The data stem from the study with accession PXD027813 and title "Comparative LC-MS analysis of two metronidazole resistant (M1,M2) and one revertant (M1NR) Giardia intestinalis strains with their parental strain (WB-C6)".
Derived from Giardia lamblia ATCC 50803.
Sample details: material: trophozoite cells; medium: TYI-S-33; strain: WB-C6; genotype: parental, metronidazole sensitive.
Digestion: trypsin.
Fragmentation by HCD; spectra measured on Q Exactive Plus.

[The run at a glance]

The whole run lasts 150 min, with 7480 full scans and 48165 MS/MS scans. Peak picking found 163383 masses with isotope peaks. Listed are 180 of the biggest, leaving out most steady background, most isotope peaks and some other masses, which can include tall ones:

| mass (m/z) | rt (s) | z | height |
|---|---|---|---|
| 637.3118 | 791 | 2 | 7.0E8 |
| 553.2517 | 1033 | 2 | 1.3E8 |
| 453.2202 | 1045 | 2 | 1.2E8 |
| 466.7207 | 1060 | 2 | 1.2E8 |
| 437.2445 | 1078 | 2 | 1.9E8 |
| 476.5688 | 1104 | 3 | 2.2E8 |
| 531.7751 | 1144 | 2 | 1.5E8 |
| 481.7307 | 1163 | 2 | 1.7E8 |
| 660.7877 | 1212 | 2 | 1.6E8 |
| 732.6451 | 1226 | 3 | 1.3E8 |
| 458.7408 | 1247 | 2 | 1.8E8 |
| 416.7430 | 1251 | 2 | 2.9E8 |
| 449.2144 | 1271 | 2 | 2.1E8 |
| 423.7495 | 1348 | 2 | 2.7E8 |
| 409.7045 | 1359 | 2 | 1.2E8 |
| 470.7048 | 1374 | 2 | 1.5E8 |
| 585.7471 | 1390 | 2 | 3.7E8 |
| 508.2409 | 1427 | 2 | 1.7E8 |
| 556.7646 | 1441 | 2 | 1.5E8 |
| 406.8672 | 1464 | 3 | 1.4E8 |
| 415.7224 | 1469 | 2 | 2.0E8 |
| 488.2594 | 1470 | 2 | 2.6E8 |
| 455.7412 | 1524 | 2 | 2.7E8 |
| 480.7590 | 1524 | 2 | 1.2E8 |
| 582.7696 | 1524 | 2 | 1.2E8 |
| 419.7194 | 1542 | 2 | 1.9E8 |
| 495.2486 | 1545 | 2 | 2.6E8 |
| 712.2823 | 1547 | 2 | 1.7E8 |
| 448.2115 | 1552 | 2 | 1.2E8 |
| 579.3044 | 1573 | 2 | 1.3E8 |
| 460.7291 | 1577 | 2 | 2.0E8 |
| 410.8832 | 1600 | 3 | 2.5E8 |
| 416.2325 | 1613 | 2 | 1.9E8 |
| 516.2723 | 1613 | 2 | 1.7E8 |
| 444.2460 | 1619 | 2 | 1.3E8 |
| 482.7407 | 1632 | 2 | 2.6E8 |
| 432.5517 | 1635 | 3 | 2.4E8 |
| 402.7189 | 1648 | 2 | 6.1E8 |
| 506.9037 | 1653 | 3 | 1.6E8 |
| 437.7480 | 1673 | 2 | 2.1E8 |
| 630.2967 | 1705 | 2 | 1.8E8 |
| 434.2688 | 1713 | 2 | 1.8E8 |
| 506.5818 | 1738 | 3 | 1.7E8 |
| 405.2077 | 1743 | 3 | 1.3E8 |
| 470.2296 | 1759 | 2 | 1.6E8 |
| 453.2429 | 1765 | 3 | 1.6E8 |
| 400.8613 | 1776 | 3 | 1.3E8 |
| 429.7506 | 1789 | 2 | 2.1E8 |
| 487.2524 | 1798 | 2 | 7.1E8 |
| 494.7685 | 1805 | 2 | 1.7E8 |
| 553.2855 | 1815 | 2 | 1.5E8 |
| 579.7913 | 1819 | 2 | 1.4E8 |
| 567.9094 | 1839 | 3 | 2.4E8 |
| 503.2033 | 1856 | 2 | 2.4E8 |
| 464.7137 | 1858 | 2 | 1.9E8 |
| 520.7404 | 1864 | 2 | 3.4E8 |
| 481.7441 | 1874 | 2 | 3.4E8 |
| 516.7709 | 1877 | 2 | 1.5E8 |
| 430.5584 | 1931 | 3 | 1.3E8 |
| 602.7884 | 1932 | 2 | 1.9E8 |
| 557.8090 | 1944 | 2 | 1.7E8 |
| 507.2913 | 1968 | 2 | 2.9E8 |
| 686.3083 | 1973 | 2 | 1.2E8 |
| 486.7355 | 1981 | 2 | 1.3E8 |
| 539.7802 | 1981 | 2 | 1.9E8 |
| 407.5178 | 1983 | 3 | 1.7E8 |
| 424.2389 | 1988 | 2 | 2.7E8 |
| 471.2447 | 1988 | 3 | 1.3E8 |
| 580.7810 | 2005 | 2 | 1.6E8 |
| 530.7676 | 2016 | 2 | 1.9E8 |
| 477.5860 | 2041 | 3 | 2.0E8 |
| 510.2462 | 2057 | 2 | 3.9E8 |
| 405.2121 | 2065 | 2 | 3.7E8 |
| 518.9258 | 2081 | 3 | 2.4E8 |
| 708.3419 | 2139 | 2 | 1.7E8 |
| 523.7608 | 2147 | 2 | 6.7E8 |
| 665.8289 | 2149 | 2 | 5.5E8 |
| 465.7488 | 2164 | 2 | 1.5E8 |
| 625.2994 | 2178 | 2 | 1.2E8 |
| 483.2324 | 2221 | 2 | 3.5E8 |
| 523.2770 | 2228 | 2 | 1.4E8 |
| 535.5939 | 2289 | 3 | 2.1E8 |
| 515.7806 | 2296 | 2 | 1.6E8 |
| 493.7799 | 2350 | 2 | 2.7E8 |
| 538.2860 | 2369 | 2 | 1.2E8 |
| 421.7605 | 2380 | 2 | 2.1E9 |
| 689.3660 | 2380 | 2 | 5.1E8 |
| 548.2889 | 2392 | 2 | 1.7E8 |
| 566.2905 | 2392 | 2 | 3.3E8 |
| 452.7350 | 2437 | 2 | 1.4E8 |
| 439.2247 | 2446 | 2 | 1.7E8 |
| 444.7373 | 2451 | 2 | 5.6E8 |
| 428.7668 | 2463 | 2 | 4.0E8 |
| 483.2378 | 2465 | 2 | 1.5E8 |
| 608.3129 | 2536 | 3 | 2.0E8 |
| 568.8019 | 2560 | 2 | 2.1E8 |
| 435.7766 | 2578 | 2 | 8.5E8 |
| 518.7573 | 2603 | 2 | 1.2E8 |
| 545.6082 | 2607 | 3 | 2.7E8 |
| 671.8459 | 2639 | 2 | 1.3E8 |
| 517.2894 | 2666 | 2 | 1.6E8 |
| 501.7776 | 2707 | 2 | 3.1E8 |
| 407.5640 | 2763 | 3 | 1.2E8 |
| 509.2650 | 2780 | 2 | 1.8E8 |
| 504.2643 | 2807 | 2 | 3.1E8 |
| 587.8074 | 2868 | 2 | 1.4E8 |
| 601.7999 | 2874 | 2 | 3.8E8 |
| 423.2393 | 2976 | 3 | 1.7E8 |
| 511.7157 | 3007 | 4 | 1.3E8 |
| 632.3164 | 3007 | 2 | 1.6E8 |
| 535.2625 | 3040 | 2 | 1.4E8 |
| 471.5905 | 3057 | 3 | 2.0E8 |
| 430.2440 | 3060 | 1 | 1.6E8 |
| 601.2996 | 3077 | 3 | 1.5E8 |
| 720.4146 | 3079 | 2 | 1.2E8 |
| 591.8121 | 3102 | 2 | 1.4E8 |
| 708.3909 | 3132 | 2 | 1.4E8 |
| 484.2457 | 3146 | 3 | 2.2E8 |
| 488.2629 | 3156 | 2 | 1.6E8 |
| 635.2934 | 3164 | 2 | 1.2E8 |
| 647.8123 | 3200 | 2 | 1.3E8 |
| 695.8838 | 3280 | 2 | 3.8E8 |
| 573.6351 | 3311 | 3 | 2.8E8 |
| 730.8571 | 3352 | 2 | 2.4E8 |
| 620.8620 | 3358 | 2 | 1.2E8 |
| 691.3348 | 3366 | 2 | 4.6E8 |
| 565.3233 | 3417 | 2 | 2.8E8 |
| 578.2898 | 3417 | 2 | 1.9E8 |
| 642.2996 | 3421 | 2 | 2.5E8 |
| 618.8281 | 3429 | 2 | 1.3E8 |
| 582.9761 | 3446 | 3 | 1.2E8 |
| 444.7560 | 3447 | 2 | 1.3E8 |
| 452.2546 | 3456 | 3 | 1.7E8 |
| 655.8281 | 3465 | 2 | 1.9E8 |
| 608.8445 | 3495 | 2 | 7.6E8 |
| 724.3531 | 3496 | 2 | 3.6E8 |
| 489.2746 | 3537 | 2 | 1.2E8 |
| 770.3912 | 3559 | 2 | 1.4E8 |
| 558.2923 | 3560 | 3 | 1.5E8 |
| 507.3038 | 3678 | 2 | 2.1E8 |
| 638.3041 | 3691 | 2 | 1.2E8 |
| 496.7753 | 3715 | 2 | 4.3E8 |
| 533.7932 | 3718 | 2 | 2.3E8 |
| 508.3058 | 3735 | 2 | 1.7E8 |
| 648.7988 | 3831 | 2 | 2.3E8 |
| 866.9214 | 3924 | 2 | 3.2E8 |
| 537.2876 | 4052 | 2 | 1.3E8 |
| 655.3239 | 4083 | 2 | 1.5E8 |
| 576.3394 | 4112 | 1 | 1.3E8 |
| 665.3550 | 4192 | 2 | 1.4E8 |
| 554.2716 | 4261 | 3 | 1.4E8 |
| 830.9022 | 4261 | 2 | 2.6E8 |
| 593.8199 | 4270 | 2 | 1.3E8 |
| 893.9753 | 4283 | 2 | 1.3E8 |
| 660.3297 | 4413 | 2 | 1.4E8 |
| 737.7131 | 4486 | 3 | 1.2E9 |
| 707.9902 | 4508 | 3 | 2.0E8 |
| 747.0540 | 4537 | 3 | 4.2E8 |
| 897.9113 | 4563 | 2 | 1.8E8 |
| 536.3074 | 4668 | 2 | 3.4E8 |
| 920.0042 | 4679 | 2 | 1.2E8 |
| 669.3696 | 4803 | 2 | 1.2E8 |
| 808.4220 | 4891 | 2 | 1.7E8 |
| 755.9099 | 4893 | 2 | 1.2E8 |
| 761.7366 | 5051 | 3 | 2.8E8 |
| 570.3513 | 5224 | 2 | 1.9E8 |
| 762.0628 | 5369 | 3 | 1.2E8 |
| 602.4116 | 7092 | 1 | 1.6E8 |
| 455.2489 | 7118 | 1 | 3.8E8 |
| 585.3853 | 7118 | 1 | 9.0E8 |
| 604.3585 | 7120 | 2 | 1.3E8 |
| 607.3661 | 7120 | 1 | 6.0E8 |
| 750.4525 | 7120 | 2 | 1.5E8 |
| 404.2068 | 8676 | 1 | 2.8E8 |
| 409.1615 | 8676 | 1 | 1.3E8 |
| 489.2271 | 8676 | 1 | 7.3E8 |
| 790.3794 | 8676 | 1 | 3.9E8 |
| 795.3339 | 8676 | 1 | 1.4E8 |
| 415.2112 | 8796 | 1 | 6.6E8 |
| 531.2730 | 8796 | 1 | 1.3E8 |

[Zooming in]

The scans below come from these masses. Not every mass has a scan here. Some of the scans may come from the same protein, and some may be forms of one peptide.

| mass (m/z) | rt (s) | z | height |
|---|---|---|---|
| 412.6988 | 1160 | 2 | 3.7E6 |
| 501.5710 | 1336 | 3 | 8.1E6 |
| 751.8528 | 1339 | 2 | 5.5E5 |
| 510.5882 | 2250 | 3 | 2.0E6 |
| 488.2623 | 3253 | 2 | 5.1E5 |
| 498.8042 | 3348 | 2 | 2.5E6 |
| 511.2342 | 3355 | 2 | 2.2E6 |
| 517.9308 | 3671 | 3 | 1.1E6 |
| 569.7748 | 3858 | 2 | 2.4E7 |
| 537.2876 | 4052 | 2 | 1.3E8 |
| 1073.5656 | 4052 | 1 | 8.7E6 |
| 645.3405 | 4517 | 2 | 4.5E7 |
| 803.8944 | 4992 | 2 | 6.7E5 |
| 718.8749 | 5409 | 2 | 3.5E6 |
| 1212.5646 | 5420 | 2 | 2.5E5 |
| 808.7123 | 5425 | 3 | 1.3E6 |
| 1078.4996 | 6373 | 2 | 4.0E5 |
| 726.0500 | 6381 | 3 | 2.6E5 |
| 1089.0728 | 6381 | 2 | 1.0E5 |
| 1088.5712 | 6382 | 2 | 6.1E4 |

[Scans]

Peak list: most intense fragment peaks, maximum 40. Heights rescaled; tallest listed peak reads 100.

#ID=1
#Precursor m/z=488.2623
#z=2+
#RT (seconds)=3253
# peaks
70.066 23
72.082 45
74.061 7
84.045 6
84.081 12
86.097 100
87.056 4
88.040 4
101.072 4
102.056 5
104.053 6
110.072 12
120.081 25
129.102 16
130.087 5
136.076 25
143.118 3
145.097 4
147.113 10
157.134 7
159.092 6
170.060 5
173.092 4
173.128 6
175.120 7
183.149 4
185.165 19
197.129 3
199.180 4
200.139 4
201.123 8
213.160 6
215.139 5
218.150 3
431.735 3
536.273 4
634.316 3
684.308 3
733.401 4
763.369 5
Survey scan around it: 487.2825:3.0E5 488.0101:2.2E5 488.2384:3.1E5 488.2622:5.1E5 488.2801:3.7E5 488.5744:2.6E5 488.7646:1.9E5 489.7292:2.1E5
Proposed peptide: VLDGMDVVK
How sure: 0.80
Interpreted peaks:
147.113,y1
763.369,y7
213.160,b2
129.102,y1-H2O
130.087,y1-NH3
185.165,a2
72.082,immonium V
84.081,immonium K-NH3
86.097,immonium L/I
88.040,immonium D
104.053,immonium M

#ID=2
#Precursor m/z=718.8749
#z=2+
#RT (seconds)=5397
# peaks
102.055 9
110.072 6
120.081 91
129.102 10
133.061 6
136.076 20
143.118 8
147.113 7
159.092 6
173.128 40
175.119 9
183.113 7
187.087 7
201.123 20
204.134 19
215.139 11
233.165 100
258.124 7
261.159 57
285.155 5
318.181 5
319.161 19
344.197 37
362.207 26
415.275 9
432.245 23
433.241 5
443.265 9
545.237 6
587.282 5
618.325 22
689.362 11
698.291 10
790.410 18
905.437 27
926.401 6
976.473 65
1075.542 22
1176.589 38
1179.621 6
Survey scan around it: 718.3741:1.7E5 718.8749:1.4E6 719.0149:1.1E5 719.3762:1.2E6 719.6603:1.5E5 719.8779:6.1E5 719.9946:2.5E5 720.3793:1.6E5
Proposed peptide: FLTVADTAWLDGK
How sure: 0.99
Interpreted peaks:
147.113,y1
204.134,y2
319.161,y3
432.245,y4
618.325,y5
689.362,y6
790.410,y7
905.437,y8
976.473,y9
1075.542,y10
1176.589,y11
261.159,b2
362.207,b3
129.102,y1-H2O
344.197,b3-H2O
443.265,b4-H2O
233.165,a2
173.128,int TV-CO
183.113,int TV-H2O
201.123,int TV
215.139,int LT
258.124,int AW
120.081,immonium F
159.092,immonium W

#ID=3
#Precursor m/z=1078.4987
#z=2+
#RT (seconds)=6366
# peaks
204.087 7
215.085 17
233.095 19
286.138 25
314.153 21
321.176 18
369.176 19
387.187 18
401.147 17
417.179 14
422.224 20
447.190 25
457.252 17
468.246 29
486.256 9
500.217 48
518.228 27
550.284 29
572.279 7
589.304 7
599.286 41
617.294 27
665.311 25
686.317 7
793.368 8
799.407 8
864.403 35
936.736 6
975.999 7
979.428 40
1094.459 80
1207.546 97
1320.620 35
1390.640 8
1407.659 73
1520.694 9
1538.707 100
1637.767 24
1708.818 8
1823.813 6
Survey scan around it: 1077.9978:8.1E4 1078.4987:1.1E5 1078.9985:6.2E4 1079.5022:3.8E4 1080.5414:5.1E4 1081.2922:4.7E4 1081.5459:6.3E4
Proposed peptide: MTVDAVMSLIDDAQDQTSSK picked at isotope +1
How sure: 0.99
Interpreted peaks:
321.176,y3
422.224,y4
550.284,y5
665.311,y6
793.368,y7
864.403,y8
979.428,y9
1094.459,y10
1207.546,y11
1320.620,y12
1407.659,y13
1538.707,y14
1637.767,y15
1708.818,y16
1823.813,y17
233.095,b2
447.190,b4
518.228,b5
617.294,b6
1390.640,y13-NH3
1520.694,y14-H2O
215.085,b2-H2O
314.153,b3-H2O
500.217,b5-H2O
599.286,b6-H2O
589.304,a6
286.138,int VDA
387.187,int TVDA
417.179,int DAVM

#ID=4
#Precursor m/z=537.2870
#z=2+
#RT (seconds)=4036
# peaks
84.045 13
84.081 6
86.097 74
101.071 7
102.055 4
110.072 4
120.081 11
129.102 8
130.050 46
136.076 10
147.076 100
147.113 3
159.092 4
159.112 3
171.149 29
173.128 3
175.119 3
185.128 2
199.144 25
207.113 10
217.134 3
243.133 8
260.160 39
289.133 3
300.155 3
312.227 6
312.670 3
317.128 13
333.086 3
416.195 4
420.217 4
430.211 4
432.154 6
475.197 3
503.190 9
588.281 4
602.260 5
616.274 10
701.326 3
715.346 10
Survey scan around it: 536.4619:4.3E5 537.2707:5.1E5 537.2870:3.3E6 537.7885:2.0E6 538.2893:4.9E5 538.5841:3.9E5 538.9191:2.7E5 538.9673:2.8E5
Proposed peptide: VVIADC[Carbamidomethyl]GVLQ
How sure: 0.99
Interpreted peaks:
147.076,y1
260.160,y2
199.144,b2
312.227,b3
715.346,b7
130.050,y1-NH3
243.133,y2-NH3
171.149,a2
185.128,int IA
300.155,int IAD
317.128,int C[Carbamidomethyl]GV
333.086,int DC[Carbamidomethyl]G
430.211,int C[Carbamidomethyl]GVL
432.154,int DC[Carbamidomethyl]GV
84.045,immonium Q-NH3
86.097,immonium L/I
101.071,immonium Q

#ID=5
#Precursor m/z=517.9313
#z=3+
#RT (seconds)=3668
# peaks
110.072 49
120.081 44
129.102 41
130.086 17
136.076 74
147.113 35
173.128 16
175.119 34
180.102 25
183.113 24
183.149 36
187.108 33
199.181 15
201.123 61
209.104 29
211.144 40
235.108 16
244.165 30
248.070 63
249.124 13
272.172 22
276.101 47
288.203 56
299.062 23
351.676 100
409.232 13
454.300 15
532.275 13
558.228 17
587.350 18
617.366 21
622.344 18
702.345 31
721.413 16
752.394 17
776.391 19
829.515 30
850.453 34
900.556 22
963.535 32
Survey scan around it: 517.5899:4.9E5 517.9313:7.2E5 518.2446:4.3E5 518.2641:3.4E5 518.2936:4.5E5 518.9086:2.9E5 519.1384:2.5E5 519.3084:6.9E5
Proposed peptide: SC[Carbamidomethyl]MPLIEVNVHPR
How sure: 0.99
Interpreted peaks:
175.119,y1
272.172,y2
409.232,y3
622.344,y5
721.413,y6
850.453,y7
963.535,y8
248.070,b2
776.391,parent^2
110.072,immonium H

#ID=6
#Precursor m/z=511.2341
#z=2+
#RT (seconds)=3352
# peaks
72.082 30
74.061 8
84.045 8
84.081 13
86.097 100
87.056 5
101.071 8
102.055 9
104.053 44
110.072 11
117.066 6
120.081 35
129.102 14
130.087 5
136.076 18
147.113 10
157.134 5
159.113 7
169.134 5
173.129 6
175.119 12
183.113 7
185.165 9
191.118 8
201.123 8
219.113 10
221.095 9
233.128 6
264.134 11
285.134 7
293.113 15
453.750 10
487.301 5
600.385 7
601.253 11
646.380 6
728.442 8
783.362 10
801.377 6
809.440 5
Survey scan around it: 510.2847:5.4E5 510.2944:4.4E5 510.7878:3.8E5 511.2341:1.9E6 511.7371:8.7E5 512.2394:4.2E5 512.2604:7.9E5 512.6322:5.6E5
Proposed peptide: HFVGC[Carbamidomethyl]LSMA
How sure: 0.30
Interpreted peaks:
221.095,y2
285.134,b2
601.253,b5
801.377,b7
783.362,b7-H2O
173.129,int LS-CO
183.113,int LS-H2O
201.123,int LS
72.082,immonium V
86.097,immonium L/I
104.053,immonium M
110.072,immonium H
120.081,immonium F

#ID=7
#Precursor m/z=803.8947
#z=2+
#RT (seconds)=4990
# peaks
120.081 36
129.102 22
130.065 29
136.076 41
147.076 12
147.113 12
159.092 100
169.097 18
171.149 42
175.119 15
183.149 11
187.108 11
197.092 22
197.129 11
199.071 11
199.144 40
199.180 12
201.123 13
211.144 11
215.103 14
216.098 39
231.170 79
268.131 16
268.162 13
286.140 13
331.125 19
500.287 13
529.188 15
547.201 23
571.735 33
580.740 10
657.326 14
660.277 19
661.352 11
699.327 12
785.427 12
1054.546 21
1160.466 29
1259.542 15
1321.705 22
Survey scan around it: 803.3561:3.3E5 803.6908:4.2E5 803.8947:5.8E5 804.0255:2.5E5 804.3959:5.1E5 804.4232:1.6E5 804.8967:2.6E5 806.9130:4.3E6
Proposed peptide: SQDSEIGDGTTSVVVL
How sure: 0.90
Interpreted peaks:
231.170,y2
216.098,b2
331.125,b3
547.201,b5
660.277,b6
199.071,b2-NH3
529.188,b5-H2O
1160.466,b12-H2O
1259.542,b13-H2O
286.140,int IGD

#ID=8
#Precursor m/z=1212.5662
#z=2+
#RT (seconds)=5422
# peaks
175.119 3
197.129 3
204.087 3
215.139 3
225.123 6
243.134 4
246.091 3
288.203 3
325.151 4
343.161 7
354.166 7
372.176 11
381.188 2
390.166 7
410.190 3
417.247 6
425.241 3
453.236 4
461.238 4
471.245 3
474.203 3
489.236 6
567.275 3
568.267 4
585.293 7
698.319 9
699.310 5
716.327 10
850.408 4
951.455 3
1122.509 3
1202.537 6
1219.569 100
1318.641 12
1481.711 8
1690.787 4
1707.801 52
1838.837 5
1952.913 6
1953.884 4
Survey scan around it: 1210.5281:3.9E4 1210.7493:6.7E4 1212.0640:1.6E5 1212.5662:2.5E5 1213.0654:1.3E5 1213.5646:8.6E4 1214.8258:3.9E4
Proposed peptide: EIEVNMPEYVPGNTGFNDELR picked at isotope +1
How sure: 0.99
Interpreted peaks:
175.119,y1
288.203,y2
417.247,y3
850.408,y7
951.455,y8
1122.509,y10
1219.569,y11
1318.641,y12
1481.711,y13
1707.801,y15
1838.837,y16
243.134,b2
372.176,b3
471.245,b4
585.293,b5
716.327,b6
1202.537,y11-NH3
1690.787,y15-NH3
225.123,b2-H2O
354.166,b3-H2O
453.236,b4-H2O
567.275,b5-H2O
568.267,b5-NH3
698.319,b6-H2O
699.310,b6-NH3
215.139,a2
197.129,int VP
246.091,int NM
325.151,int EVN-H2O
343.161,int EVN
390.166,int PEY
474.203,int EVNM
489.236,int PEYV

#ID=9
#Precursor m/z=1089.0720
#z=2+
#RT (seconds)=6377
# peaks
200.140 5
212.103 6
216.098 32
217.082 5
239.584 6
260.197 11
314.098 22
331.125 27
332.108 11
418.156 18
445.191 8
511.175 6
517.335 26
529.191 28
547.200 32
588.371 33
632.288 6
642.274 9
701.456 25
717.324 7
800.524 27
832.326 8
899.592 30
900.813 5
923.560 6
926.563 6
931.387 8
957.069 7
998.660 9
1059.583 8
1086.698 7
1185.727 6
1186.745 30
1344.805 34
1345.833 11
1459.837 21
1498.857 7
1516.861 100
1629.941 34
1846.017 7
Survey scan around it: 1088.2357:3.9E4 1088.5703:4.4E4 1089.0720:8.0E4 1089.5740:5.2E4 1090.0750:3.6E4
Proposed peptide: SQDSEIGDGTTSVVVLAGSILK picked at isotope +1
How sure: 0.99
Interpreted peaks:
260.197,y2
517.335,y5
588.371,y6
701.456,y7
800.524,y8
899.592,y9
998.660,y10
1186.745,y12
1344.805,y14
1459.837,y15
1516.861,y16
1629.941,y17
1846.017,y19
216.098,b2
331.125,b3
418.156,b4
547.200,b5
832.326,b8
1498.857,y16-H2O
314.098,b3-NH3
529.191,b5-H2O
642.274,b6-H2O
217.082,int SE
332.108,int DSE
445.191,int DSEI

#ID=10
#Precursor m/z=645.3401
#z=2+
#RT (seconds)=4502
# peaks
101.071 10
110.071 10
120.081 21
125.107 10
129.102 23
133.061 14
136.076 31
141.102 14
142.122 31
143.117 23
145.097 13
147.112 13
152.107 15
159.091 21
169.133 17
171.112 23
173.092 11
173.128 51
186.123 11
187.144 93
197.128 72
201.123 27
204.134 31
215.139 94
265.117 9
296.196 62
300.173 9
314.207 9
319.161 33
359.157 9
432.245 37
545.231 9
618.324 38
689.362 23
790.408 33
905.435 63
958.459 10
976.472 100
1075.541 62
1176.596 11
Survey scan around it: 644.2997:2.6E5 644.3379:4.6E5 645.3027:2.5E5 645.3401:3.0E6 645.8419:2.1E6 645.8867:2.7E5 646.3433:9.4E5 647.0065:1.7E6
Compared with scan 2, the neutral mass is about 147.07 Da lighter. Recurring here: scan 2's y4, y5, y6, y7, y8, y9, y10 and y11. Moved by the same mass: scan 2's b3 to 215.139 (b2 here).
Proposed peptide: LTVADTAWLDGK
How sure: 0.99
Interpreted peaks:
147.112,y1
204.134,y2
319.161,y3
432.245,y4
618.324,y5
689.362,y6
790.408,y7
905.435,y8
976.472,y9
1075.541,y10
1176.596,y11
215.139,b2
314.207,b3
129.102,y1-H2O
186.123,y2-H2O
958.459,y9-H2O
197.128,b2-H2O
296.196,b3-H2O
187.144,a2
143.117,int VA-CO
145.097,int TA-CO
171.112,int VA
173.092,int TA
173.128,int TV-CO
201.123,int TV
300.173,int WL
359.157,int ADTA
159.091,immonium W

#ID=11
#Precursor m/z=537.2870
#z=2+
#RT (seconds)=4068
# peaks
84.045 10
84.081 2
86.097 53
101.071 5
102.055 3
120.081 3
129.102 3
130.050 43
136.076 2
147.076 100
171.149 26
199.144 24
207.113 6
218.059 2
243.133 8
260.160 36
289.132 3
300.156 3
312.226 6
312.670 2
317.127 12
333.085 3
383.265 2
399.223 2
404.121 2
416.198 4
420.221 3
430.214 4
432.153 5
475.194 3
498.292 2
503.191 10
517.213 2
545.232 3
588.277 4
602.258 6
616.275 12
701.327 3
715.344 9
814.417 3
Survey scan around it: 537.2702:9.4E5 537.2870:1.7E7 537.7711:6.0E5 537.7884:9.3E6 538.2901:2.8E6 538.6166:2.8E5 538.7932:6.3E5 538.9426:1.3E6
The same precursor as scan 4. Shared peaks include that scan's b2, b3, b7, y1 and y2.
Proposed peptide: VVIADC[Carbamidomethyl]GVLQ
How sure: 0.99
Interpreted peaks:
147.076,y1
260.160,y2
199.144,b2
312.226,b3
383.265,b4
498.292,b5
715.344,b7
814.417,b8
130.050,y1-NH3
243.133,y2-NH3
399.223,y4-NH3
171.149,a2
218.059,int C[Carbamidomethyl]G
300.156,int IAD
317.127,int C[Carbamidomethyl]GV
333.085,int DC[Carbamidomethyl]G
404.121,int ADC[Carbamidomethyl]G
430.214,int C[Carbamidomethyl]GVL
432.153,int DC[Carbamidomethyl]GV
84.045,immonium Q-NH3
86.097,immonium L/I
101.071,immonium Q

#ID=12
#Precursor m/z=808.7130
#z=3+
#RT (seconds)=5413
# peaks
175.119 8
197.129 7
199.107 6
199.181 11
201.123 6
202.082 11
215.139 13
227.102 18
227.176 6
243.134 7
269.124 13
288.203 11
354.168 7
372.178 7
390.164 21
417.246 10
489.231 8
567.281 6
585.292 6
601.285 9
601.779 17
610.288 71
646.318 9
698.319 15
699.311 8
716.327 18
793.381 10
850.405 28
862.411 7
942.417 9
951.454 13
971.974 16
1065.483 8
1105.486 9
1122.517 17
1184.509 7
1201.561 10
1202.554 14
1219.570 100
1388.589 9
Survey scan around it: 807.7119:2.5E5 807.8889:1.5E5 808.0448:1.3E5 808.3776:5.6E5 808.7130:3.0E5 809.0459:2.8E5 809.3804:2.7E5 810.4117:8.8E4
Proposed peptide: EIEVNMPEYVPGNTGFNDELR picked at isotope +1
How sure: 0.99
Interpreted peaks:
175.119,y1
288.203,y2
417.246,y3
646.318,y5
793.381,y6
850.405,y7
951.454,y8
1065.483,y9
1122.517,y10
1219.570,y11
610.288,y11^2
243.134,b2
372.178,b3
585.292,b5
716.327,b6
942.417,b8
1105.486,b9
1201.561,y11-H2O
1202.554,y11-NH3
601.285,y11-H2O^2
601.779,y11-NH3^2
354.168,b3-H2O
567.281,b5-H2O
698.319,b6-H2O
215.139,a2
197.129,int VP
199.107,int PE-CO
227.102,int PE
269.124,int PGN
390.164,int PEY
489.231,int PEYV

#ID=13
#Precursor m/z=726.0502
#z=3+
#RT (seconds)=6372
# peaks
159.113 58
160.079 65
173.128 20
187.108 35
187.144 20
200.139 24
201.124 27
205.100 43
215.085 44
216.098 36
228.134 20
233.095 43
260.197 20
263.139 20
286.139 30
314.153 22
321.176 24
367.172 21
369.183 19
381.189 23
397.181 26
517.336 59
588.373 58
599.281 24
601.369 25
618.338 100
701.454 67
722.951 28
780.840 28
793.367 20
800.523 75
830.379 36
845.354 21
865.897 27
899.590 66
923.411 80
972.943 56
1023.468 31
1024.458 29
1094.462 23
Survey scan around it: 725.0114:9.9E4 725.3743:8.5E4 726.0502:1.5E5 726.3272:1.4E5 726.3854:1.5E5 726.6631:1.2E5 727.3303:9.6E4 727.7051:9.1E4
Proposed peptide: SQDSEIGDGTTSVVVLAGSILK
How sure: 0.90
Interpreted peaks:
260.197,y2
187.144,y3^2
517.336,y5
588.373,y6
701.454,y7
800.523,y8
899.590,y9
216.098,b2
286.139,int IGD

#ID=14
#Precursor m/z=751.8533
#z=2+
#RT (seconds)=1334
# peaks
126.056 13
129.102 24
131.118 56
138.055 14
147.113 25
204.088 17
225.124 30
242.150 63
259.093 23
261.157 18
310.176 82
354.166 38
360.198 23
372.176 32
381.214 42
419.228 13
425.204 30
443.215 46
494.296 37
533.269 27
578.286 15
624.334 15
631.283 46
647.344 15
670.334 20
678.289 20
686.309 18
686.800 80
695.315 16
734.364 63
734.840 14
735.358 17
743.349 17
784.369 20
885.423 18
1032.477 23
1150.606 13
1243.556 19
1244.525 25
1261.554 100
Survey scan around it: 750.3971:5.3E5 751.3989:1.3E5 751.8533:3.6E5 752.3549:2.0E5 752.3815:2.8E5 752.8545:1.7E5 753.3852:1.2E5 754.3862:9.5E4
Proposed peptide: IQGGDFTNHNGTGGK
How sure: 0.99
Interpreted peaks:
147.113,y1
261.157,y3
419.228,y5
533.269,y6
670.334,y7
784.369,y8
885.423,y9
443.215,y9^2
1032.477,y10
1261.554,y13
631.283,y13^2
695.315,y14^2
242.150,b2
129.102,y1-H2O
1243.556,y13-H2O
1244.525,y13-NH3
686.309,y14-H2O^2
686.800,y14-NH3^2
225.124,b2-NH3
743.349,parent-NH3^2

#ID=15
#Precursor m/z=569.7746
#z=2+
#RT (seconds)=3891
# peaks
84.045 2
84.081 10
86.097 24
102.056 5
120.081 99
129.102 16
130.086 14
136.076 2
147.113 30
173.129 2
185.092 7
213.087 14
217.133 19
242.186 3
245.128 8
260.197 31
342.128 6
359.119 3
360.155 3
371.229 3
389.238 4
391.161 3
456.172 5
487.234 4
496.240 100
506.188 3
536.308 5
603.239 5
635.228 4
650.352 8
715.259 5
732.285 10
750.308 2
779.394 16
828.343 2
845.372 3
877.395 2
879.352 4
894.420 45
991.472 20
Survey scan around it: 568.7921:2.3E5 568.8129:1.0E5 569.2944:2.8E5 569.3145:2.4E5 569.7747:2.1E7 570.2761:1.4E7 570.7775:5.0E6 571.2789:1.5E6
Proposed peptide: FPDENFEIK
How sure: 0.99
Interpreted peaks:
147.113,y1
260.197,y2
389.238,y3
536.308,y4
650.352,y5
779.394,y6
894.420,y7
991.472,y8
496.240,y8^2
245.128,b2
360.155,b3
603.239,b5
750.308,b6
879.352,b7
129.102,y1-H2O
130.086,y1-NH3
242.186,y2-H2O
371.229,y3-H2O
877.395,y7-NH3
487.234,y8-H2O^2
217.133,a2
185.092,int PD-CO
213.087,int PD
342.128,int PDE
359.119,int DEN
391.161,int ENF
456.172,int PDEN
506.188,int DENF
732.285,int PDENFE
84.045,immonium E-H2O
84.081,immonium K-NH3
86.097,immonium L/I
102.056,immonium E
120.081,immonium F

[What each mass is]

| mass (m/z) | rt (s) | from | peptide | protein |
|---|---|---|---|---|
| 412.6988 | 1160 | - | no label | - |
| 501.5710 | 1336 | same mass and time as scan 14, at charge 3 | IQGGDFTNHNGTGGK | Peptidyl-prolyl cis-trans isomerase (A8BC67) |
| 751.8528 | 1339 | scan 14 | IQGGDFTNHNGTGGK | Peptidyl-prolyl cis-trans isomerase (A8BC67) |
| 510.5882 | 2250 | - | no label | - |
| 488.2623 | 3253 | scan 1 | VLDGMDVVK (uncertain) | Peptidyl-prolyl cis-trans isomerase (A8BC67), if the peptide is right |
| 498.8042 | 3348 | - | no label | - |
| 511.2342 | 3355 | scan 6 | HFVGC[Carbamidomethyl]LSMA (only a guess) | Peptidyl-prolyl cis-trans isomerase (A8BC67), if the peptide is right |
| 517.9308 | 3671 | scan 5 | SC[Carbamidomethyl]MPLIEVNVHPR | T-complex protein 1 subunit eta (A8BBI5) |
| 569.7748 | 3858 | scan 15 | FPDENFEIK | Peptidyl-prolyl cis-trans isomerase (A8BC67) |
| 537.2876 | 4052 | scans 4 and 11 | VVIADC[Carbamidomethyl]GVLQ | Peptidyl-prolyl cis-trans isomerase (A8BC67) |
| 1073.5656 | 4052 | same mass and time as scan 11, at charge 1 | VVIADC[Carbamidomethyl]GVLQ | Peptidyl-prolyl cis-trans isomerase (A8BC67) |
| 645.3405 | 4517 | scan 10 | LTVADTAWLDGK | Peptidyl-prolyl cis-trans isomerase (A8BC67) |
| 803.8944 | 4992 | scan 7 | SQDSEIGDGTTSVVVL | T-complex protein 1 subunit eta (A8BBI5) |
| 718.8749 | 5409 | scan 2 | FLTVADTAWLDGK | Peptidyl-prolyl cis-trans isomerase (A8BC67) |
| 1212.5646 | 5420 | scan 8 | EIEVNMPEYVPGNTGFNDELR picked at isotope +1 | T-complex protein 1 subunit eta (A8BBI5) |
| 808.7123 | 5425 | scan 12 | EIEVNMPEYVPGNTGFNDELR picked at isotope +1 | T-complex protein 1 subunit eta (A8BBI5) |
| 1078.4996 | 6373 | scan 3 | MTVDAVMSLIDDAQDQTSSK picked at isotope +1 | T-complex protein 1 subunit eta (A8BBI5) |
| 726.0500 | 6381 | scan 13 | SQDSEIGDGTTSVVVLAGSILK | T-complex protein 1 subunit eta (A8BBI5) |
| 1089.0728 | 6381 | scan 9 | SQDSEIGDGTTSVVVLAGSILK picked at isotope +1 | T-complex protein 1 subunit eta (A8BBI5) |
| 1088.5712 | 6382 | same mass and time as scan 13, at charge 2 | SQDSEIGDGTTSVVVLAGSILK | T-complex protein 1 subunit eta (A8BBI5) |

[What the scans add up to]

- Scans 2, 4, 10, 11, 14 and 15: 5 peptides of Peptidyl-prolyl cis-trans isomerase (GL50803_0017163, A8BC67). These scans cover residues 65-79, 86-94, 115-127 and 159-168 of its 168 residues. Scans 1 and 6 may belong here too.
- Scans 3, 5, 7, 8, 9, 12 and 13: 5 peptides of T-complex protein 1 subunit eta (GL50803_0016124, A8BBI5). These scans cover residues 90-124, 143-163 and 189-208 of its 595 residues.